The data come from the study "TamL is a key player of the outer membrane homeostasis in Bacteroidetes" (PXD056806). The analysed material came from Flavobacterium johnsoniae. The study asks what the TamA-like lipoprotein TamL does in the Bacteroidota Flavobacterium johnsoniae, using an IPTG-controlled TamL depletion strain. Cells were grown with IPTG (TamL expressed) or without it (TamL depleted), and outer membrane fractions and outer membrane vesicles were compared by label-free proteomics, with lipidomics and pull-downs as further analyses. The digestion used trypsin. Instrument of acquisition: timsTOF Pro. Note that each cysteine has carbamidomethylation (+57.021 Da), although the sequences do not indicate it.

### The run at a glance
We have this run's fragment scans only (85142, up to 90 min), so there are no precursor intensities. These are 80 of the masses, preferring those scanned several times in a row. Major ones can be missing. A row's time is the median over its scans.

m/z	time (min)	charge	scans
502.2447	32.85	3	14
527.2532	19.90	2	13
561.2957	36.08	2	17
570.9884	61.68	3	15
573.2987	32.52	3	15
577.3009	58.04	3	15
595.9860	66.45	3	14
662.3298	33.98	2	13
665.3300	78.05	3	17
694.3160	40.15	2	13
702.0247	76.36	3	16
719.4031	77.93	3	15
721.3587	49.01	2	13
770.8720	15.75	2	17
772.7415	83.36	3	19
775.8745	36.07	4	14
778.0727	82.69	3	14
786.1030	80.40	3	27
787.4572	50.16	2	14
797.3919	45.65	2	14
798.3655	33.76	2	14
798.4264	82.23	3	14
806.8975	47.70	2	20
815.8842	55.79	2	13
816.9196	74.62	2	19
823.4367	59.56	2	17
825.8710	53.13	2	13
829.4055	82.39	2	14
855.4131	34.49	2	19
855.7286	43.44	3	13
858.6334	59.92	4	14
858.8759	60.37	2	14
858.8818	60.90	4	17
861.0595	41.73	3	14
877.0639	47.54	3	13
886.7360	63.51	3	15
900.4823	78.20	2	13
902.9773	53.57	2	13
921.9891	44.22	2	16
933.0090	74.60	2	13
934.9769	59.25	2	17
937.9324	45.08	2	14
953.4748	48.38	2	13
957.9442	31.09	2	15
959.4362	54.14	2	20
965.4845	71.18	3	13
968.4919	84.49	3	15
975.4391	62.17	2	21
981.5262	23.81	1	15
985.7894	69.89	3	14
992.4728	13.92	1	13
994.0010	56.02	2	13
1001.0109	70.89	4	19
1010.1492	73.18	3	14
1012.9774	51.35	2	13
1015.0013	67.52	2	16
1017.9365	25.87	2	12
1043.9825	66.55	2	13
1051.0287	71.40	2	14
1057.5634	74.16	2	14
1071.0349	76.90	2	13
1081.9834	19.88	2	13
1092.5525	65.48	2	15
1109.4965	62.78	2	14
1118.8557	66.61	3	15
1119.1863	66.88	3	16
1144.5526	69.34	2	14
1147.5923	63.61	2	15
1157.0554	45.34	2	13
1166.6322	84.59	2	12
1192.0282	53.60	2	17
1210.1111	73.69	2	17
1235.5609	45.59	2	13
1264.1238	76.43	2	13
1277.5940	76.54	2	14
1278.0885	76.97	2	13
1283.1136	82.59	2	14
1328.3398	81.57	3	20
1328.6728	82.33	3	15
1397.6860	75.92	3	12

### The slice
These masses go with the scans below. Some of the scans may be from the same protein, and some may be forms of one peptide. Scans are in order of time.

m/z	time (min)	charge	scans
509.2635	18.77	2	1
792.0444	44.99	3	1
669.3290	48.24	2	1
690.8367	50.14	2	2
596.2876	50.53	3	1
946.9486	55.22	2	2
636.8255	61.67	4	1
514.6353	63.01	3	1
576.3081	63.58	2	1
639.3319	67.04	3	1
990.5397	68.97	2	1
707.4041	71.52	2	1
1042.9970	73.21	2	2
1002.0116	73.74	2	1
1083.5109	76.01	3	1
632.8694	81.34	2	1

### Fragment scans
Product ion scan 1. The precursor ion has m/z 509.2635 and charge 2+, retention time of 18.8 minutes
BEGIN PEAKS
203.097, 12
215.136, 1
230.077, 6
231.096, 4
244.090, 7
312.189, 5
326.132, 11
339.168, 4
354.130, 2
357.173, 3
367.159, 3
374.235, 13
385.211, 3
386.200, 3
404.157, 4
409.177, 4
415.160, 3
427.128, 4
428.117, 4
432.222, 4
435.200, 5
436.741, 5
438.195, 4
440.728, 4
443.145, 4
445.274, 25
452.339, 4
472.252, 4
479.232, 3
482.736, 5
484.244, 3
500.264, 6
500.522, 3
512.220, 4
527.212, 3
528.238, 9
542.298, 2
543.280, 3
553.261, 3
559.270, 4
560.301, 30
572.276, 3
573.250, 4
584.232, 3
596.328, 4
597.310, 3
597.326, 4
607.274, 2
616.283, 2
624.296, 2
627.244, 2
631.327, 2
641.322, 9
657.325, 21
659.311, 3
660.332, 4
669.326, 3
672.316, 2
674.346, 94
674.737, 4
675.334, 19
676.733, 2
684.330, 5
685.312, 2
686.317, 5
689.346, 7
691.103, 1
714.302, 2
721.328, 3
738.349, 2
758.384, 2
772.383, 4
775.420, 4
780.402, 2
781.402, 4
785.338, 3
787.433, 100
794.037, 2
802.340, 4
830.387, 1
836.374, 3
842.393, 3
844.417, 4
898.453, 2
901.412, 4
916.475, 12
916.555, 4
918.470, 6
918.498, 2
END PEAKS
Interpretation: TEINDANLK
Reliability: 99%
Lower-ranked matches: nothing close
Peaks accounted for: ND internal at 230.077 | b2 at 231.096 | EIN internal at 357.173 | y3 at 374.235 | y7-H2O++ at 385.211 | y4 at 445.274 | p-H2O++ at 500.264 | y5-H2O at 542.298 | y5-NH3 at 543.280 | y5 at 560.301 | b5 at 573.250 | y6-NH3 at 657.325 | y6 at 674.346 | y7 at 787.433 | y8-H2O at 898.453 | y8 at 916.475

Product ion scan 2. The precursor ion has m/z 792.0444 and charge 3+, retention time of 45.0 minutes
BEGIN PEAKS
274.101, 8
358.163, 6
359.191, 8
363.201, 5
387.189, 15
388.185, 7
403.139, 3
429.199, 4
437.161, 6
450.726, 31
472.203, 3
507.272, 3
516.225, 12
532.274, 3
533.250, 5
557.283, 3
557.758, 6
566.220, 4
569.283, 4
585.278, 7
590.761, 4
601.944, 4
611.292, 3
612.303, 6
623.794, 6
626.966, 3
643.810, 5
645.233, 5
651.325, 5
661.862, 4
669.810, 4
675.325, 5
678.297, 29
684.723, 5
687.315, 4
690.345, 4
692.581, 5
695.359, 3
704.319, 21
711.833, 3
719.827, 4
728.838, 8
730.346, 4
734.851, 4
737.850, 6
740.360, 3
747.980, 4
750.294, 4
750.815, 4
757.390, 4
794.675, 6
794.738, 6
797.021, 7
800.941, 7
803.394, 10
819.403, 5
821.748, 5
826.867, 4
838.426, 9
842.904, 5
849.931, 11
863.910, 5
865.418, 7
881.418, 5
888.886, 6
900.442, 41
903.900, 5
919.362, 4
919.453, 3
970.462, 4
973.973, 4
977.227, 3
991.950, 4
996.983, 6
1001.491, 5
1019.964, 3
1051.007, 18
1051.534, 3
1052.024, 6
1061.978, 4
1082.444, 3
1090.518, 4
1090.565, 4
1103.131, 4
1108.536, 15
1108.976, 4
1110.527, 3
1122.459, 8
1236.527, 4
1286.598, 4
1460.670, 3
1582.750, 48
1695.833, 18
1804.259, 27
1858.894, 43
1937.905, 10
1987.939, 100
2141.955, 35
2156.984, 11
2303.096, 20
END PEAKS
Interpretation: ASDIEYINAHATSTPVGDANEAK
Reliability: 99%
Lower-ranked matches: nothing close
Peaks accounted for: b3 at 274.101 | DIE internal at 358.163 | a4 at 359.191 | b4 at 387.189 | y9++ at 450.726 | b5 at 516.225 | y5 at 532.274 | b10++ at 557.758 | b12++ at 643.810 | b13++ at 687.315 | y7 at 704.319 | b14-H2O++ at 728.838 | y15++ at 734.851 | b14++ at 737.850 | y8 at 803.394 | y9 at 900.442 | y10 at 1001.491 | y20++ at 1051.007 | y21++ at 1108.536 | b12 at 1286.598 | y16 at 1582.750 | y17 at 1695.833 | y18 at 1858.894 | y19 at 1987.939 | b21 at 2156.984 | y22 at 2303.096

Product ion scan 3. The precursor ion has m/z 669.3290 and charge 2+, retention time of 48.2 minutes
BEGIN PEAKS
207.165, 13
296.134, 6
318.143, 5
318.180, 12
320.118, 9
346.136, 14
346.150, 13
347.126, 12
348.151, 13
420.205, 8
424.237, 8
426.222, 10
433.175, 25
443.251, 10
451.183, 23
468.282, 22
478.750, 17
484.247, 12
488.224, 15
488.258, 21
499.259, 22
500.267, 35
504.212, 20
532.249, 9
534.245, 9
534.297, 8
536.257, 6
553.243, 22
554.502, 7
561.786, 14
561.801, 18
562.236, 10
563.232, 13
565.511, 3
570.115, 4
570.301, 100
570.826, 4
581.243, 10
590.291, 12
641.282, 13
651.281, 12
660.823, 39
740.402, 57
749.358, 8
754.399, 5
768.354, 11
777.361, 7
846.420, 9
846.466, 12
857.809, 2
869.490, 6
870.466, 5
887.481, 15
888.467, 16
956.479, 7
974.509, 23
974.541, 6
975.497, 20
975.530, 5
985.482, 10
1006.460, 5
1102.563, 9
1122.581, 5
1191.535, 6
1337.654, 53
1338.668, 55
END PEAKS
Interpretation: DTFSFAVAGTHGK
Reliability: 99%
Lower-ranked matches: nothing close
Peaks accounted for: GTH internal at 296.134 | FAV internal at 318.180 | b3-H2O at 346.136 | y4-H2O at 424.237 | b4-H2O at 433.175 | b4 at 451.183 | y10-H2O++ at 478.750 | y5 at 499.259 | y6 at 570.301 | b6-H2O at 651.281 | p-NH3++ at 660.823 | y8 at 740.402 | b7 at 768.354 | y9 at 887.481 | y10-H2O at 956.479 | y10 at 974.509 | b12 at 1191.535 | p at 1337.654 | p isotope at 1338.668

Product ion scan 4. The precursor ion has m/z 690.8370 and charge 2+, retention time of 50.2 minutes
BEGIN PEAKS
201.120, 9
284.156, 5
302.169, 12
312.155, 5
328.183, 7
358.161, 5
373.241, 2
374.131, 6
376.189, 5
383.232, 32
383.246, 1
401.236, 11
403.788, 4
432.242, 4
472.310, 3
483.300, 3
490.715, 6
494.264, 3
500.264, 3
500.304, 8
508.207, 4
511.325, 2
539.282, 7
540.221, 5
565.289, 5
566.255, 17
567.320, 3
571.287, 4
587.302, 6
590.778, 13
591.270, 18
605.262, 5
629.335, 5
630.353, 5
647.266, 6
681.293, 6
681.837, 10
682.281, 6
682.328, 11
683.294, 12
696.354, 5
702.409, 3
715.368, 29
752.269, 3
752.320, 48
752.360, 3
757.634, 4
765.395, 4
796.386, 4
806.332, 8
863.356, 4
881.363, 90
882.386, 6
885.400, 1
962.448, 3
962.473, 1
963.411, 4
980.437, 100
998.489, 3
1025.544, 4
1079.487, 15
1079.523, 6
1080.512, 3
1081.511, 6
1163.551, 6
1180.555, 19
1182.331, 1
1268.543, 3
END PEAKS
Interpretation: TVTVVEADEFDR
Reliability: 99%
Lower-ranked matches: nothing close
Peaks accounted for: b2 at 201.120 | b3-H2O at 284.156 | b3 at 302.169 | a4 at 373.241 | b4-H2O at 383.232 | b4 at 401.236 | a5 at 472.310 | y8++ at 490.715 | b5 at 500.304 | y4 at 566.255 | y10++ at 590.778 | y5 at 681.293 | p-H2O++ at 681.837 | p-NH3++ at 682.328 | y6 at 752.320 | y7-H2O at 863.356 | y7 at 881.363 | y8-NH3 at 963.411 | y8 at 980.437 | y9 at 1079.487 | y10 at 1180.555

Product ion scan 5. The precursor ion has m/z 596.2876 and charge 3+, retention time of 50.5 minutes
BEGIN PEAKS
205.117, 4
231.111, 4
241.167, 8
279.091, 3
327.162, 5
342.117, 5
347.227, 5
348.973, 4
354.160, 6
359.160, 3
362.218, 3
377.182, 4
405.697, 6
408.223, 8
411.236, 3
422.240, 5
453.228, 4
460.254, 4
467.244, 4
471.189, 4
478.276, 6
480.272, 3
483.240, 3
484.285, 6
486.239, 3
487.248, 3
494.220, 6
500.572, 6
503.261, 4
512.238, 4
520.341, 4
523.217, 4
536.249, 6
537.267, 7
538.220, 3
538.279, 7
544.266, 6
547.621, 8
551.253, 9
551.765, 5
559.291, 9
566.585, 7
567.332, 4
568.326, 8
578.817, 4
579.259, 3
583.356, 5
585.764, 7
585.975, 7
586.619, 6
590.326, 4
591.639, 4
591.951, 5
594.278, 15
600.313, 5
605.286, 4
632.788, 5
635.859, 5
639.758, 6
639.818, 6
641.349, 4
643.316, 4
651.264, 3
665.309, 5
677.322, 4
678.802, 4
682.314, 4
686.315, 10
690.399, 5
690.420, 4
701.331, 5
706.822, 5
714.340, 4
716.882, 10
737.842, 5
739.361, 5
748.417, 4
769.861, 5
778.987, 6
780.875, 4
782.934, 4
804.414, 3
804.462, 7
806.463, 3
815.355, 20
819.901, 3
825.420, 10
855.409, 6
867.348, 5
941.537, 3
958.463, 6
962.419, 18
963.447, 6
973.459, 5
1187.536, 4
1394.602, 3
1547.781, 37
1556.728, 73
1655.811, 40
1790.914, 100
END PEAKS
Interpretation: MVGKPSPQFDYENFK
Reliability: 99%
Lower-ranked matches: nothing close
Peaks accounted for: y3 at 408.223 | y4 at 537.267 | b10++ at 544.266 | y9-NH3++ at 585.764 | y9++ at 594.278 | b6 at 600.313 | y5-H2O at 682.314 | y11++ at 686.315 | y13-H2O++ at 769.861 | y6 at 815.355 | y14-NH3++ at 819.901 | b8 at 825.420 | y7 at 962.419 | y9 at 1187.536 | y13 at 1556.728 | y14 at 1655.811

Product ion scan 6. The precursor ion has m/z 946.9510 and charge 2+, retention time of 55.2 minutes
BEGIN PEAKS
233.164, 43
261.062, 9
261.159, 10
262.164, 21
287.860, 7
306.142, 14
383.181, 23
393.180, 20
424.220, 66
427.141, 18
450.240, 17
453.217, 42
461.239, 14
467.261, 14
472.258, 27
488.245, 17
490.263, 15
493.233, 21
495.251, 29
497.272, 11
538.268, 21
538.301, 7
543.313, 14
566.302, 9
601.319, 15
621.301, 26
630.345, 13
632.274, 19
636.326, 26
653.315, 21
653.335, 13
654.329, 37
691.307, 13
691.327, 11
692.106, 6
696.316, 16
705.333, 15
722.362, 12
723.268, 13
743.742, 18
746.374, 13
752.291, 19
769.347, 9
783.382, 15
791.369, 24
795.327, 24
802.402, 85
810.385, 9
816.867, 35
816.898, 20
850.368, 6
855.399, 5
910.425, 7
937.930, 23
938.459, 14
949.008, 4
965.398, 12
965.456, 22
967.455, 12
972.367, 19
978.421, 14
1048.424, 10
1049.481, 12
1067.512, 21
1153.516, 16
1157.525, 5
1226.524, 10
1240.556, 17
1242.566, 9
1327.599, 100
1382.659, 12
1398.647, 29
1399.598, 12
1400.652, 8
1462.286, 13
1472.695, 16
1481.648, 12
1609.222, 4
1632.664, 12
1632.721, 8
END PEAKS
Interpretation: FIYAASSSTYGDSEGLPK
Reliability: 99%
Lower-ranked matches: nothing close
Peaks accounted for: a2 at 233.164 | b2 at 261.159 | YAA internal at 306.142 | b3 at 424.220 | a4 at 467.261 | b4 at 495.251 | a5 at 538.301 | y5 at 543.313 | b5 at 566.302 | y6 at 630.345 | b6 at 653.335 | y14-NH3++ at 691.307 | b7-H2O at 722.362 | y8 at 802.402 | y16++ at 816.867 | b9-H2O at 910.425 | p-H2O++ at 937.930 | y9 at 965.456 | y10-NH3 at 1049.481 | y11 at 1153.516 | y12 at 1240.556 | y13 at 1327.599 | y14 at 1398.647 | y16 at 1632.721

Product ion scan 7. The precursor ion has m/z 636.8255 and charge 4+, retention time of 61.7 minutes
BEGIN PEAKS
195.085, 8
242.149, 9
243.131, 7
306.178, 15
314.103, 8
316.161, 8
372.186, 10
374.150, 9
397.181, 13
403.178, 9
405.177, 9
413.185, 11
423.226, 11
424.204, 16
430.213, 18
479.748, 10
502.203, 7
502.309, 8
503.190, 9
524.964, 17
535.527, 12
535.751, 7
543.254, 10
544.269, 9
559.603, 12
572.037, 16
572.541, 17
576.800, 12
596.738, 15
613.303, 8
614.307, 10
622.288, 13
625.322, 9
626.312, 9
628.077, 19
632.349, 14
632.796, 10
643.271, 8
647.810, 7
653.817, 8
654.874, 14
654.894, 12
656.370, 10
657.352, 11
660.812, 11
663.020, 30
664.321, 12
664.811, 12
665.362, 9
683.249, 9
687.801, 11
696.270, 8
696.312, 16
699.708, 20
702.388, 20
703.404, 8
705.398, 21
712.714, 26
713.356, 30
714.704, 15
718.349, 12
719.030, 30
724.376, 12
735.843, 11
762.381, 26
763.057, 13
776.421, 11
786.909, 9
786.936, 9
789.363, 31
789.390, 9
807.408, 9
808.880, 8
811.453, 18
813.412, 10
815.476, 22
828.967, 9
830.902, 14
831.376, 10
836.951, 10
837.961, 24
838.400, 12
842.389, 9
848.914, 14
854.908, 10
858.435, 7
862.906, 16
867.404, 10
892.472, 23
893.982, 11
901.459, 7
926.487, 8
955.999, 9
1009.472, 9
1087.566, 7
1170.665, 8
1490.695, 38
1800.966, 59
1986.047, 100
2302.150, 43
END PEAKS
Interpretation: EIMGQGQQTYTHLELLAEAQKR
Reliability: 90%
Lower-ranked matches: nothing close
Peaks accounted for: b2 at 243.131 | MGQG internal at 374.150 | b4-H2O at 413.185 | IMGQ internal at 430.213 | y4 at 502.309 | b12++ at 687.801 | y6 at 702.388 | y19+++ at 724.376 | b13-NH3++ at 735.843 | b14++ at 808.880 | y7 at 815.476 | y14++ at 836.951 | y15-NH3++ at 892.472 | y16-H2O++ at 955.999 | y10 at 1170.665 | y15 at 1800.966 | y17 at 1986.047 | y20 at 2302.150

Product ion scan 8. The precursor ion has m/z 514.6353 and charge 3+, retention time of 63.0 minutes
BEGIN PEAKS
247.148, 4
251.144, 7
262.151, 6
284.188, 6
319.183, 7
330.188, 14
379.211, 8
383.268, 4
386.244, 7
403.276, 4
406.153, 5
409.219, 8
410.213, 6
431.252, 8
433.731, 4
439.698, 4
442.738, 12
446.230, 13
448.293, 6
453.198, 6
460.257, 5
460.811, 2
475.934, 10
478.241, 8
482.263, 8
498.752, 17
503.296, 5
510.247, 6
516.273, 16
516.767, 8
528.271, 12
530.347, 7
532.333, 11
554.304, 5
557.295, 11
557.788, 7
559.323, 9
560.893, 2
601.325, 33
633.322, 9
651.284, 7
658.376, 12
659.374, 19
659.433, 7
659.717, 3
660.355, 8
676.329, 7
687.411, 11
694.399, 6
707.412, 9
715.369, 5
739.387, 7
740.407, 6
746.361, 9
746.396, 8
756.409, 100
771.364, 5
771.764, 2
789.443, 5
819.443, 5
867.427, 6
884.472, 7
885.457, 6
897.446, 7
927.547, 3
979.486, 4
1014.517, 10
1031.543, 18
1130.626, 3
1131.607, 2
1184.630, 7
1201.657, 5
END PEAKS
Interpretation: KVLAVFQPHLFSR
Reliability: 99%
Lower-ranked matches: nothing close
Peaks accounted for: y2 at 262.151 | y5++ at 330.188 | VLAV internal at 383.268 | y3 at 409.219 | y7-H2O++ at 433.731 | y7++ at 442.738 | FQPH internal at 510.247 | y8++ at 516.273 | y9-NH3++ at 557.295 | y10++ at 601.325 | y5 at 659.374 | y12++ at 707.412 | y6-NH3 at 739.387 | y6 at 756.409 | y7 at 884.472 | y8-NH3 at 1014.517 | y8 at 1031.543 | y9 at 1130.626 | y10-NH3 at 1184.630 | y10 at 1201.657

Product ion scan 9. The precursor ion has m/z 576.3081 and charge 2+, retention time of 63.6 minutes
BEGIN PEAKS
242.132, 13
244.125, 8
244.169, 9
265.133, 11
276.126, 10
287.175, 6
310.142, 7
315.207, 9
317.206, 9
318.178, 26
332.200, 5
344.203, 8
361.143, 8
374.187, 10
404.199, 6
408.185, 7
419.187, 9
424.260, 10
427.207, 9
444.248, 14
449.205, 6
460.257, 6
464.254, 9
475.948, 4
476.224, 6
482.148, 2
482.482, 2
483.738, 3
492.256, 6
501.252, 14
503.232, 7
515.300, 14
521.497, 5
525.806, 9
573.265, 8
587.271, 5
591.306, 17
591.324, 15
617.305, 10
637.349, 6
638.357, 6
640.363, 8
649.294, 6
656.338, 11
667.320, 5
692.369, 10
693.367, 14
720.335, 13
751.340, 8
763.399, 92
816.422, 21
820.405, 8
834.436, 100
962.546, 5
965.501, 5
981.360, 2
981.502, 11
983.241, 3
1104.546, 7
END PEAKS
Interpretation: GIFAATFEAPK
Reliability: 99%
Lower-ranked matches: nothing close
Peaks accounted for: y2 at 244.169 | y3 at 315.207 | b3 at 318.178 | IFA internal at 332.200 | y4 at 444.248 | ATFE internal at 449.205 | b5 at 460.257 | y5 at 591.306 | y6 at 692.369 | y7 at 763.399 | y8-H2O at 816.422 | y8 at 834.436 | y9 at 981.502

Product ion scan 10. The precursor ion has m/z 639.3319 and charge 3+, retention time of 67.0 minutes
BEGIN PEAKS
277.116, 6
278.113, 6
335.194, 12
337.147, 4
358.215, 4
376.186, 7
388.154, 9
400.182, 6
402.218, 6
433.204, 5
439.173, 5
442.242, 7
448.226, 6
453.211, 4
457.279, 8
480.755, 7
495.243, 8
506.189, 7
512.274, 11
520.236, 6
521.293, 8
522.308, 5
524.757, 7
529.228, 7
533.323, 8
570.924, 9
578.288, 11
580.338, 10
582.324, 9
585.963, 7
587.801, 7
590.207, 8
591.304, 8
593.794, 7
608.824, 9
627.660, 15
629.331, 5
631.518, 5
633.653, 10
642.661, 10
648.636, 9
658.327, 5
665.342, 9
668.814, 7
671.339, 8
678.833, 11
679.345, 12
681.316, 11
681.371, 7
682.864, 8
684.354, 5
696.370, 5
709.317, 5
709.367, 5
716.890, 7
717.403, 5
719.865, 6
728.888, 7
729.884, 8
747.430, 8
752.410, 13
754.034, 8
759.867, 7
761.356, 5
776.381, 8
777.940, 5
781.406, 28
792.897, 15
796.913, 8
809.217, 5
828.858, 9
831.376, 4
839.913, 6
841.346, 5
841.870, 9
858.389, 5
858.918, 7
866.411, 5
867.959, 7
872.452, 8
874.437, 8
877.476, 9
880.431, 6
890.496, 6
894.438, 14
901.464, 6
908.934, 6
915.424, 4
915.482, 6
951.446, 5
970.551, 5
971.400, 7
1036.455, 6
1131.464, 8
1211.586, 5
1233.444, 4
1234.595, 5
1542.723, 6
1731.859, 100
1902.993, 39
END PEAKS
Interpretation: AIFEVFGEKNPYVSSTK
Reliability: 99%
Lower-ranked matches: nothing close
Peaks accounted for: y3 at 335.194 | FEV internal at 376.186 | EVFG internal at 433.204 | y8++ at 448.226 | y9++ at 512.274 | y5 at 521.293 | p-NH3+++ at 633.653 | y12++ at 678.833 | y6 at 684.354 | y13-NH3++ at 719.865 | y7 at 781.406 | y14++ at 792.897 | y15 at 1731.859

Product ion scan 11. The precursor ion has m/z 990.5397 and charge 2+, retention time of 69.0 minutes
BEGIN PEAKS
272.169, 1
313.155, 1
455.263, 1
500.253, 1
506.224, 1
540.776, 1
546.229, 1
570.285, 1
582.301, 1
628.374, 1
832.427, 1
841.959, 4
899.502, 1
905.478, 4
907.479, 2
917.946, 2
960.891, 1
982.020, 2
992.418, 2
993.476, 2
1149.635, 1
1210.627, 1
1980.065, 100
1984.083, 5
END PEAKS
Interpretation: AVQGVDYVLHQAALGSVPR
Reliability: 90%
Lower-ranked matches: nothing close
Peaks accounted for: y2 at 272.169 | b5 at 455.263 | b6 at 570.285 | y6 at 628.374 | b8 at 832.427 | y17++ at 905.478 | p-NH3++ at 982.020 | b11 at 1210.627 | p at 1980.065

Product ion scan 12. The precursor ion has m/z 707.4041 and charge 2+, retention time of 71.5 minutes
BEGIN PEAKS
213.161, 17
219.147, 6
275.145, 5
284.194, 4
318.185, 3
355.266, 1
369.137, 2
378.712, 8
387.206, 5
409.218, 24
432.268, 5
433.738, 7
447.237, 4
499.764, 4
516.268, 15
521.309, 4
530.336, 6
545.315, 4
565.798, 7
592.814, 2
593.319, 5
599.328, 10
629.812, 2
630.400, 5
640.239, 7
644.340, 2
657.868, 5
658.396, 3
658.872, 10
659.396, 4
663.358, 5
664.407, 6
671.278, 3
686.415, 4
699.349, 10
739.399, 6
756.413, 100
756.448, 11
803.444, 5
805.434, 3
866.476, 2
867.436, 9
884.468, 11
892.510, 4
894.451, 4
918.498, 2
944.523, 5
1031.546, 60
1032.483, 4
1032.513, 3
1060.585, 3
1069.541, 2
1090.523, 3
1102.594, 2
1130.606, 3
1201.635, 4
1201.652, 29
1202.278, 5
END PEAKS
Against scan 8, this peptide measures about 128.09 Da lighter. Recurring here: scan 8's y3, y6, y7, y8, y8++, y9 and y10.
Interpretation: VLAVFQPHLFSR
Reliability: 99%
Lower-ranked matches: nothing close
Peaks accounted for: b2 at 213.161 | b3 at 284.194 | y6++ at 378.712 | y3 at 409.218 | y7-H2O++ at 433.738 | y8++ at 516.268 | b5 at 530.336 | y10-NH3++ at 592.814 | a6 at 630.400 | y11++ at 657.868 | b6 at 658.396 | y6-NH3 at 739.399 | y6 at 756.413 | y7-H2O at 866.476 | y7-NH3 at 867.436 | y7 at 884.468 | b8 at 892.510 | y8 at 1031.546 | y9 at 1130.606 | y10 at 1201.652

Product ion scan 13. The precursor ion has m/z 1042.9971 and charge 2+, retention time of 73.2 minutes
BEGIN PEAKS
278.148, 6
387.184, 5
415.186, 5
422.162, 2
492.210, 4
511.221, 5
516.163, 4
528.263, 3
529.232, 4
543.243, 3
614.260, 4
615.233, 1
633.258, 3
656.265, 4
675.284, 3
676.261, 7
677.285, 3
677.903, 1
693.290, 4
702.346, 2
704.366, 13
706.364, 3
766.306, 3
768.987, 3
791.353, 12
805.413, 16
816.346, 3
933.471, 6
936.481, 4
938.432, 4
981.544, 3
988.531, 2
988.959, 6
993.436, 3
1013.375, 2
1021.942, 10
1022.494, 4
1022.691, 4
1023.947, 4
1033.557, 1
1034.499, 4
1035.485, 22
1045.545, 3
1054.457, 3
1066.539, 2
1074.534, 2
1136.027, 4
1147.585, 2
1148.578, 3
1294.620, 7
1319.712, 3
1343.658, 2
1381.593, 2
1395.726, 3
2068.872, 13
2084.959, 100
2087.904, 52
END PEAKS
Interpretation: IEDGNYVFDVQTPSEIMK
Reliability: 90%
Lower-ranked matches: nothing close
Peaks accounted for: b4 at 415.186 | b5-H2O at 511.221 | b5 at 529.232 | y6 at 704.366 | b7 at 791.353 | y7 at 805.413 | y8 at 933.471 | b8 at 938.432 | p-NH3++ at 1034.499 | y10 at 1147.585 | y11 at 1294.620

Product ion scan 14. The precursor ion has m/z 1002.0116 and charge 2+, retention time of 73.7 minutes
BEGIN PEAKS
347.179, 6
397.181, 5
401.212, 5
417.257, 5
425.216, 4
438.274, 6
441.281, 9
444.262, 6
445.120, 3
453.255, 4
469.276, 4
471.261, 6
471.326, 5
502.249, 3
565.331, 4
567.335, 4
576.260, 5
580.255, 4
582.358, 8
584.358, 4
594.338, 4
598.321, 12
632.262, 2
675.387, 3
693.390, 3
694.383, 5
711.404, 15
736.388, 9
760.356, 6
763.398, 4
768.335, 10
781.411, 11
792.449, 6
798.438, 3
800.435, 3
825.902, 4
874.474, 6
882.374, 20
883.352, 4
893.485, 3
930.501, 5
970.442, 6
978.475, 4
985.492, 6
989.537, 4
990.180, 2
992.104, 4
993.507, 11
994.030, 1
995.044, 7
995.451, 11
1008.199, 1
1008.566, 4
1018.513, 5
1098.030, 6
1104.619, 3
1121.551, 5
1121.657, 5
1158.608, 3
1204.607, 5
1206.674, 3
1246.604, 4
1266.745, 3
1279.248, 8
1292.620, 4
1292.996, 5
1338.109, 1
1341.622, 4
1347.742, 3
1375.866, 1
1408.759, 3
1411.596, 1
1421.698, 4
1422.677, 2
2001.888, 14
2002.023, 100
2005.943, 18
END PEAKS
Interpretation: QLINLESPLINGDGNYSR
Reliability: 65%
Lower-ranked matches: QLINLESPIINGDGNYSR (prob. 25%)
The sequence fits with Ile and with Leu.
Peaks accounted for, assuming the first: y3 at 425.216 | PLIN internal at 438.274 | a4 at 441.281 | b4 at 469.276 | b5-NH3 at 565.331 | b5 at 582.358 | b6-H2O at 693.390 | b6-NH3 at 694.383 | b6 at 711.404 | y7 at 768.335 | b7-NH3 at 781.411 | b7 at 798.438 | y8 at 882.374 | p-NH3++ at 993.507 | y9 at 995.451 | b9 at 1008.566 | b10-NH3 at 1104.619 | b10 at 1121.657 | y12 at 1292.620

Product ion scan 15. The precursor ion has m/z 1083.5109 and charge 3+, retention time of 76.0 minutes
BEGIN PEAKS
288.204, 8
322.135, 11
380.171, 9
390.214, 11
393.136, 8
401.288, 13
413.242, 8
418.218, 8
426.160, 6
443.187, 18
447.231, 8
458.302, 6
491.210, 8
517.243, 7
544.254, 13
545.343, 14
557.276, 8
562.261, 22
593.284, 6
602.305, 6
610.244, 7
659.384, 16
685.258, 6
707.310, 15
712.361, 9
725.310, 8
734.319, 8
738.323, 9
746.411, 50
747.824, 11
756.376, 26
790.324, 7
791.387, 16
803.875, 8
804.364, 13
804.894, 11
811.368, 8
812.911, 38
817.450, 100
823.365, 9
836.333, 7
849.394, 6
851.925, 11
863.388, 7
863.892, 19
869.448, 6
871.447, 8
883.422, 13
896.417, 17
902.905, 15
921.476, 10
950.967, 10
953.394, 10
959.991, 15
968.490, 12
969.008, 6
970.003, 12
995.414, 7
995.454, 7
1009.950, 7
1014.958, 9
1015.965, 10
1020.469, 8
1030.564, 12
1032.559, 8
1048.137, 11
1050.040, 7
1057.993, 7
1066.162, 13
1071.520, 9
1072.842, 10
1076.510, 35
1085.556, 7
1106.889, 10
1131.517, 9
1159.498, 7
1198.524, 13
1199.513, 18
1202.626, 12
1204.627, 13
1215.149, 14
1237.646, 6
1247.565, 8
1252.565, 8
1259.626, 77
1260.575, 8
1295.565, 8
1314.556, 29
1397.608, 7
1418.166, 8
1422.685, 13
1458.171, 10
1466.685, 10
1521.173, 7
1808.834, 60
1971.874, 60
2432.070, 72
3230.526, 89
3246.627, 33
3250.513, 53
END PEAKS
Interpretation: FGNVGSYNMDLDPTLTTYGGDNVASNSGILR
Reliability: 99%
Lower-ranked matches: nothing close
Peaks accounted for: y2 at 288.204 | y3 at 401.288 | PTLT internal at 413.242 | y4 at 458.302 | b6-H2O at 544.254 | y5 at 545.343 | b6 at 562.261 | y6 at 659.384 | b7-H2O at 707.310 | y7 at 746.411 | y16++ at 812.911 | y8 at 817.450 | y17++ at 869.448 | b9-NH3 at 953.394 | y19-NH3++ at 959.991 | y19++ at 968.490 | y10 at 1030.564 | b11 at 1198.524 | y12 at 1202.626 | y13 at 1259.626 | y14 at 1422.685 | b17-H2O at 1808.834 | b18-H2O at 1971.874 | b23 at 2432.070

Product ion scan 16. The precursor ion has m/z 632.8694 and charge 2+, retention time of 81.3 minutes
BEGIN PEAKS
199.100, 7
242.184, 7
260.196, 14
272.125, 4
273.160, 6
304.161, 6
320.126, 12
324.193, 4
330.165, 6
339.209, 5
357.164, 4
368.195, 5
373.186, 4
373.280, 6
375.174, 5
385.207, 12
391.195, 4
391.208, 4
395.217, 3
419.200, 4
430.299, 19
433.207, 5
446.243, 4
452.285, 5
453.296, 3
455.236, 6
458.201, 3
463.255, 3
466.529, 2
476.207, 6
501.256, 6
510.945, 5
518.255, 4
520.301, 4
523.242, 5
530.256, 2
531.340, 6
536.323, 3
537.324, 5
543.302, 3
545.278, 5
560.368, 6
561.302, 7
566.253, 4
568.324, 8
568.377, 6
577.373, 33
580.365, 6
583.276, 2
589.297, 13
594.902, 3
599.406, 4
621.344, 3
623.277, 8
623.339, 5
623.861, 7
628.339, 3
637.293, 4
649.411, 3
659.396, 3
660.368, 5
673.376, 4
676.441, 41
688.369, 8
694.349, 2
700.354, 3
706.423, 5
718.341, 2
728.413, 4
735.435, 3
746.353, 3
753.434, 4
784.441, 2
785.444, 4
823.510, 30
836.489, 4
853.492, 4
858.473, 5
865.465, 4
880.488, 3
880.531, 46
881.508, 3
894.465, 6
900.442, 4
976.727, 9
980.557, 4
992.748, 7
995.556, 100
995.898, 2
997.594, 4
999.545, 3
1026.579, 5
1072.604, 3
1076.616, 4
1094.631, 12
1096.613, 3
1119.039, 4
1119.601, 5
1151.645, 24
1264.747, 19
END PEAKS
Interpretation: LGVDGFVFGILK
Reliability: 99%
Lower-ranked matches: nothing close
Peaks accounted for: a3 at 242.184 | y2 at 260.196 | GVD internal at 272.125 | DGF internal at 320.126 | y3 at 373.280 | b4 at 385.207 | y4 at 430.299 | a6 at 561.302 | y5 at 577.373 | b6 at 589.297 | p-H2O++ at 623.861 | a7 at 660.368 | y6 at 676.441 | b7 at 688.369 | y7 at 823.510 | y8 at 880.531 | y9 at 995.556 | y10-H2O at 1076.616 | y10 at 1094.631 | y11 at 1151.645

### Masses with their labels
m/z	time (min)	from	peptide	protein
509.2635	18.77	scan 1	TEINDANLK	T9SS C-terminal target domain-containing protein (A0A1M6PPE8)
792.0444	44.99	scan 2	ASDIEYINAHATSTPVGDANEAK	3-oxoacyl-[acyl-carrier-protein] synthase 1 (A0A1M5HFP8)
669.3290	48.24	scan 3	DTFSFAVAGTHGK	murC
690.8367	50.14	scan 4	TVTVVEADEFDR	murC
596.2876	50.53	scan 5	MVGKPSPQFDYENFK	Alkyl hydroperoxide reductase/ Thiol specific antioxidant/ Mal allergen (A5FKJ3)
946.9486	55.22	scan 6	FIYAASSSTYGDSEGLPK	NAD-dependent epimerase/dehydratase (A5FN21)
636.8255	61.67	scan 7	EIMGQGQQTYTHLELLAEAQKR	Uncharacterized protein (A5FLY0)
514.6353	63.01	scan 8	KVLAVFQPHLFSR	murC
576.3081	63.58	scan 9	GIFAATFEAPK	Alkyl hydroperoxide reductase/ Thiol specific antioxidant/ Mal allergen (A5FKJ3)
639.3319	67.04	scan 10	AIFEVFGEKNPYVSSTK	3-oxoacyl-[acyl-carrier-protein] synthase 1 (A0A1M5HFP8)
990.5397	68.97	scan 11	AVQGVDYVLHQAALGSVPR	NAD-dependent epimerase/dehydratase (A5FN21)
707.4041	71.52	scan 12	VLAVFQPHLFSR	murC
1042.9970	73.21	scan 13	IEDGNYVFDVQTPSEIMK	murC
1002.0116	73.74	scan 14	QLINLESPLINGDGNYSR (I or L uncertain)	NAD-dependent epimerase/dehydratase (A5FN21)
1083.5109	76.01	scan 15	FGNVGSYNMDLDPTLTTYGGDNVASNSGILR	T9SS C-terminal target domain-containing protein (A0A1M6PPE8)
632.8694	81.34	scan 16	LGVDGFVFGILK	cutC

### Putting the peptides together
- Scans 1 and 15: 2 peptides of T9SS C-terminal target domain-containing protein (SAMN05444388_108162, A0A1M6PPE8). These scans cover residues 146-176 and 348-356 of its 430 residues.
- Scans 2 and 10: 2 peptides of 3-oxoacyl-[acyl-carrier-protein] synthase 1 (SAMN05444388_101843, A0A1M5HFP8). These scans cover residues 291-330 of its 411 residues.
- Scans 3, 4, 8, 12 and 13: 5 peptides of UDP-N-acetylmuramate--L-alanine ligase (murC, A5FIY4). These scans cover residues 110-122, 161-172, 246-263 and 346-358 of its 449 residues.
- Scans 5 and 9: 2 peptides of Alkyl hydroperoxide reductase/ Thiol specific antioxidant/ Mal allergen (Fjoh_1249, A5FKJ3). These scans cover residues 57-67 and 189-203 of its 331 residues.
- Scans 6, 11 and 14: 3 peptides of NAD-dependent epimerase/dehydratase (Fjoh_0359, A5FN21). These scans cover residues 72-90, 121-138 and 201-218 of its 327 residues.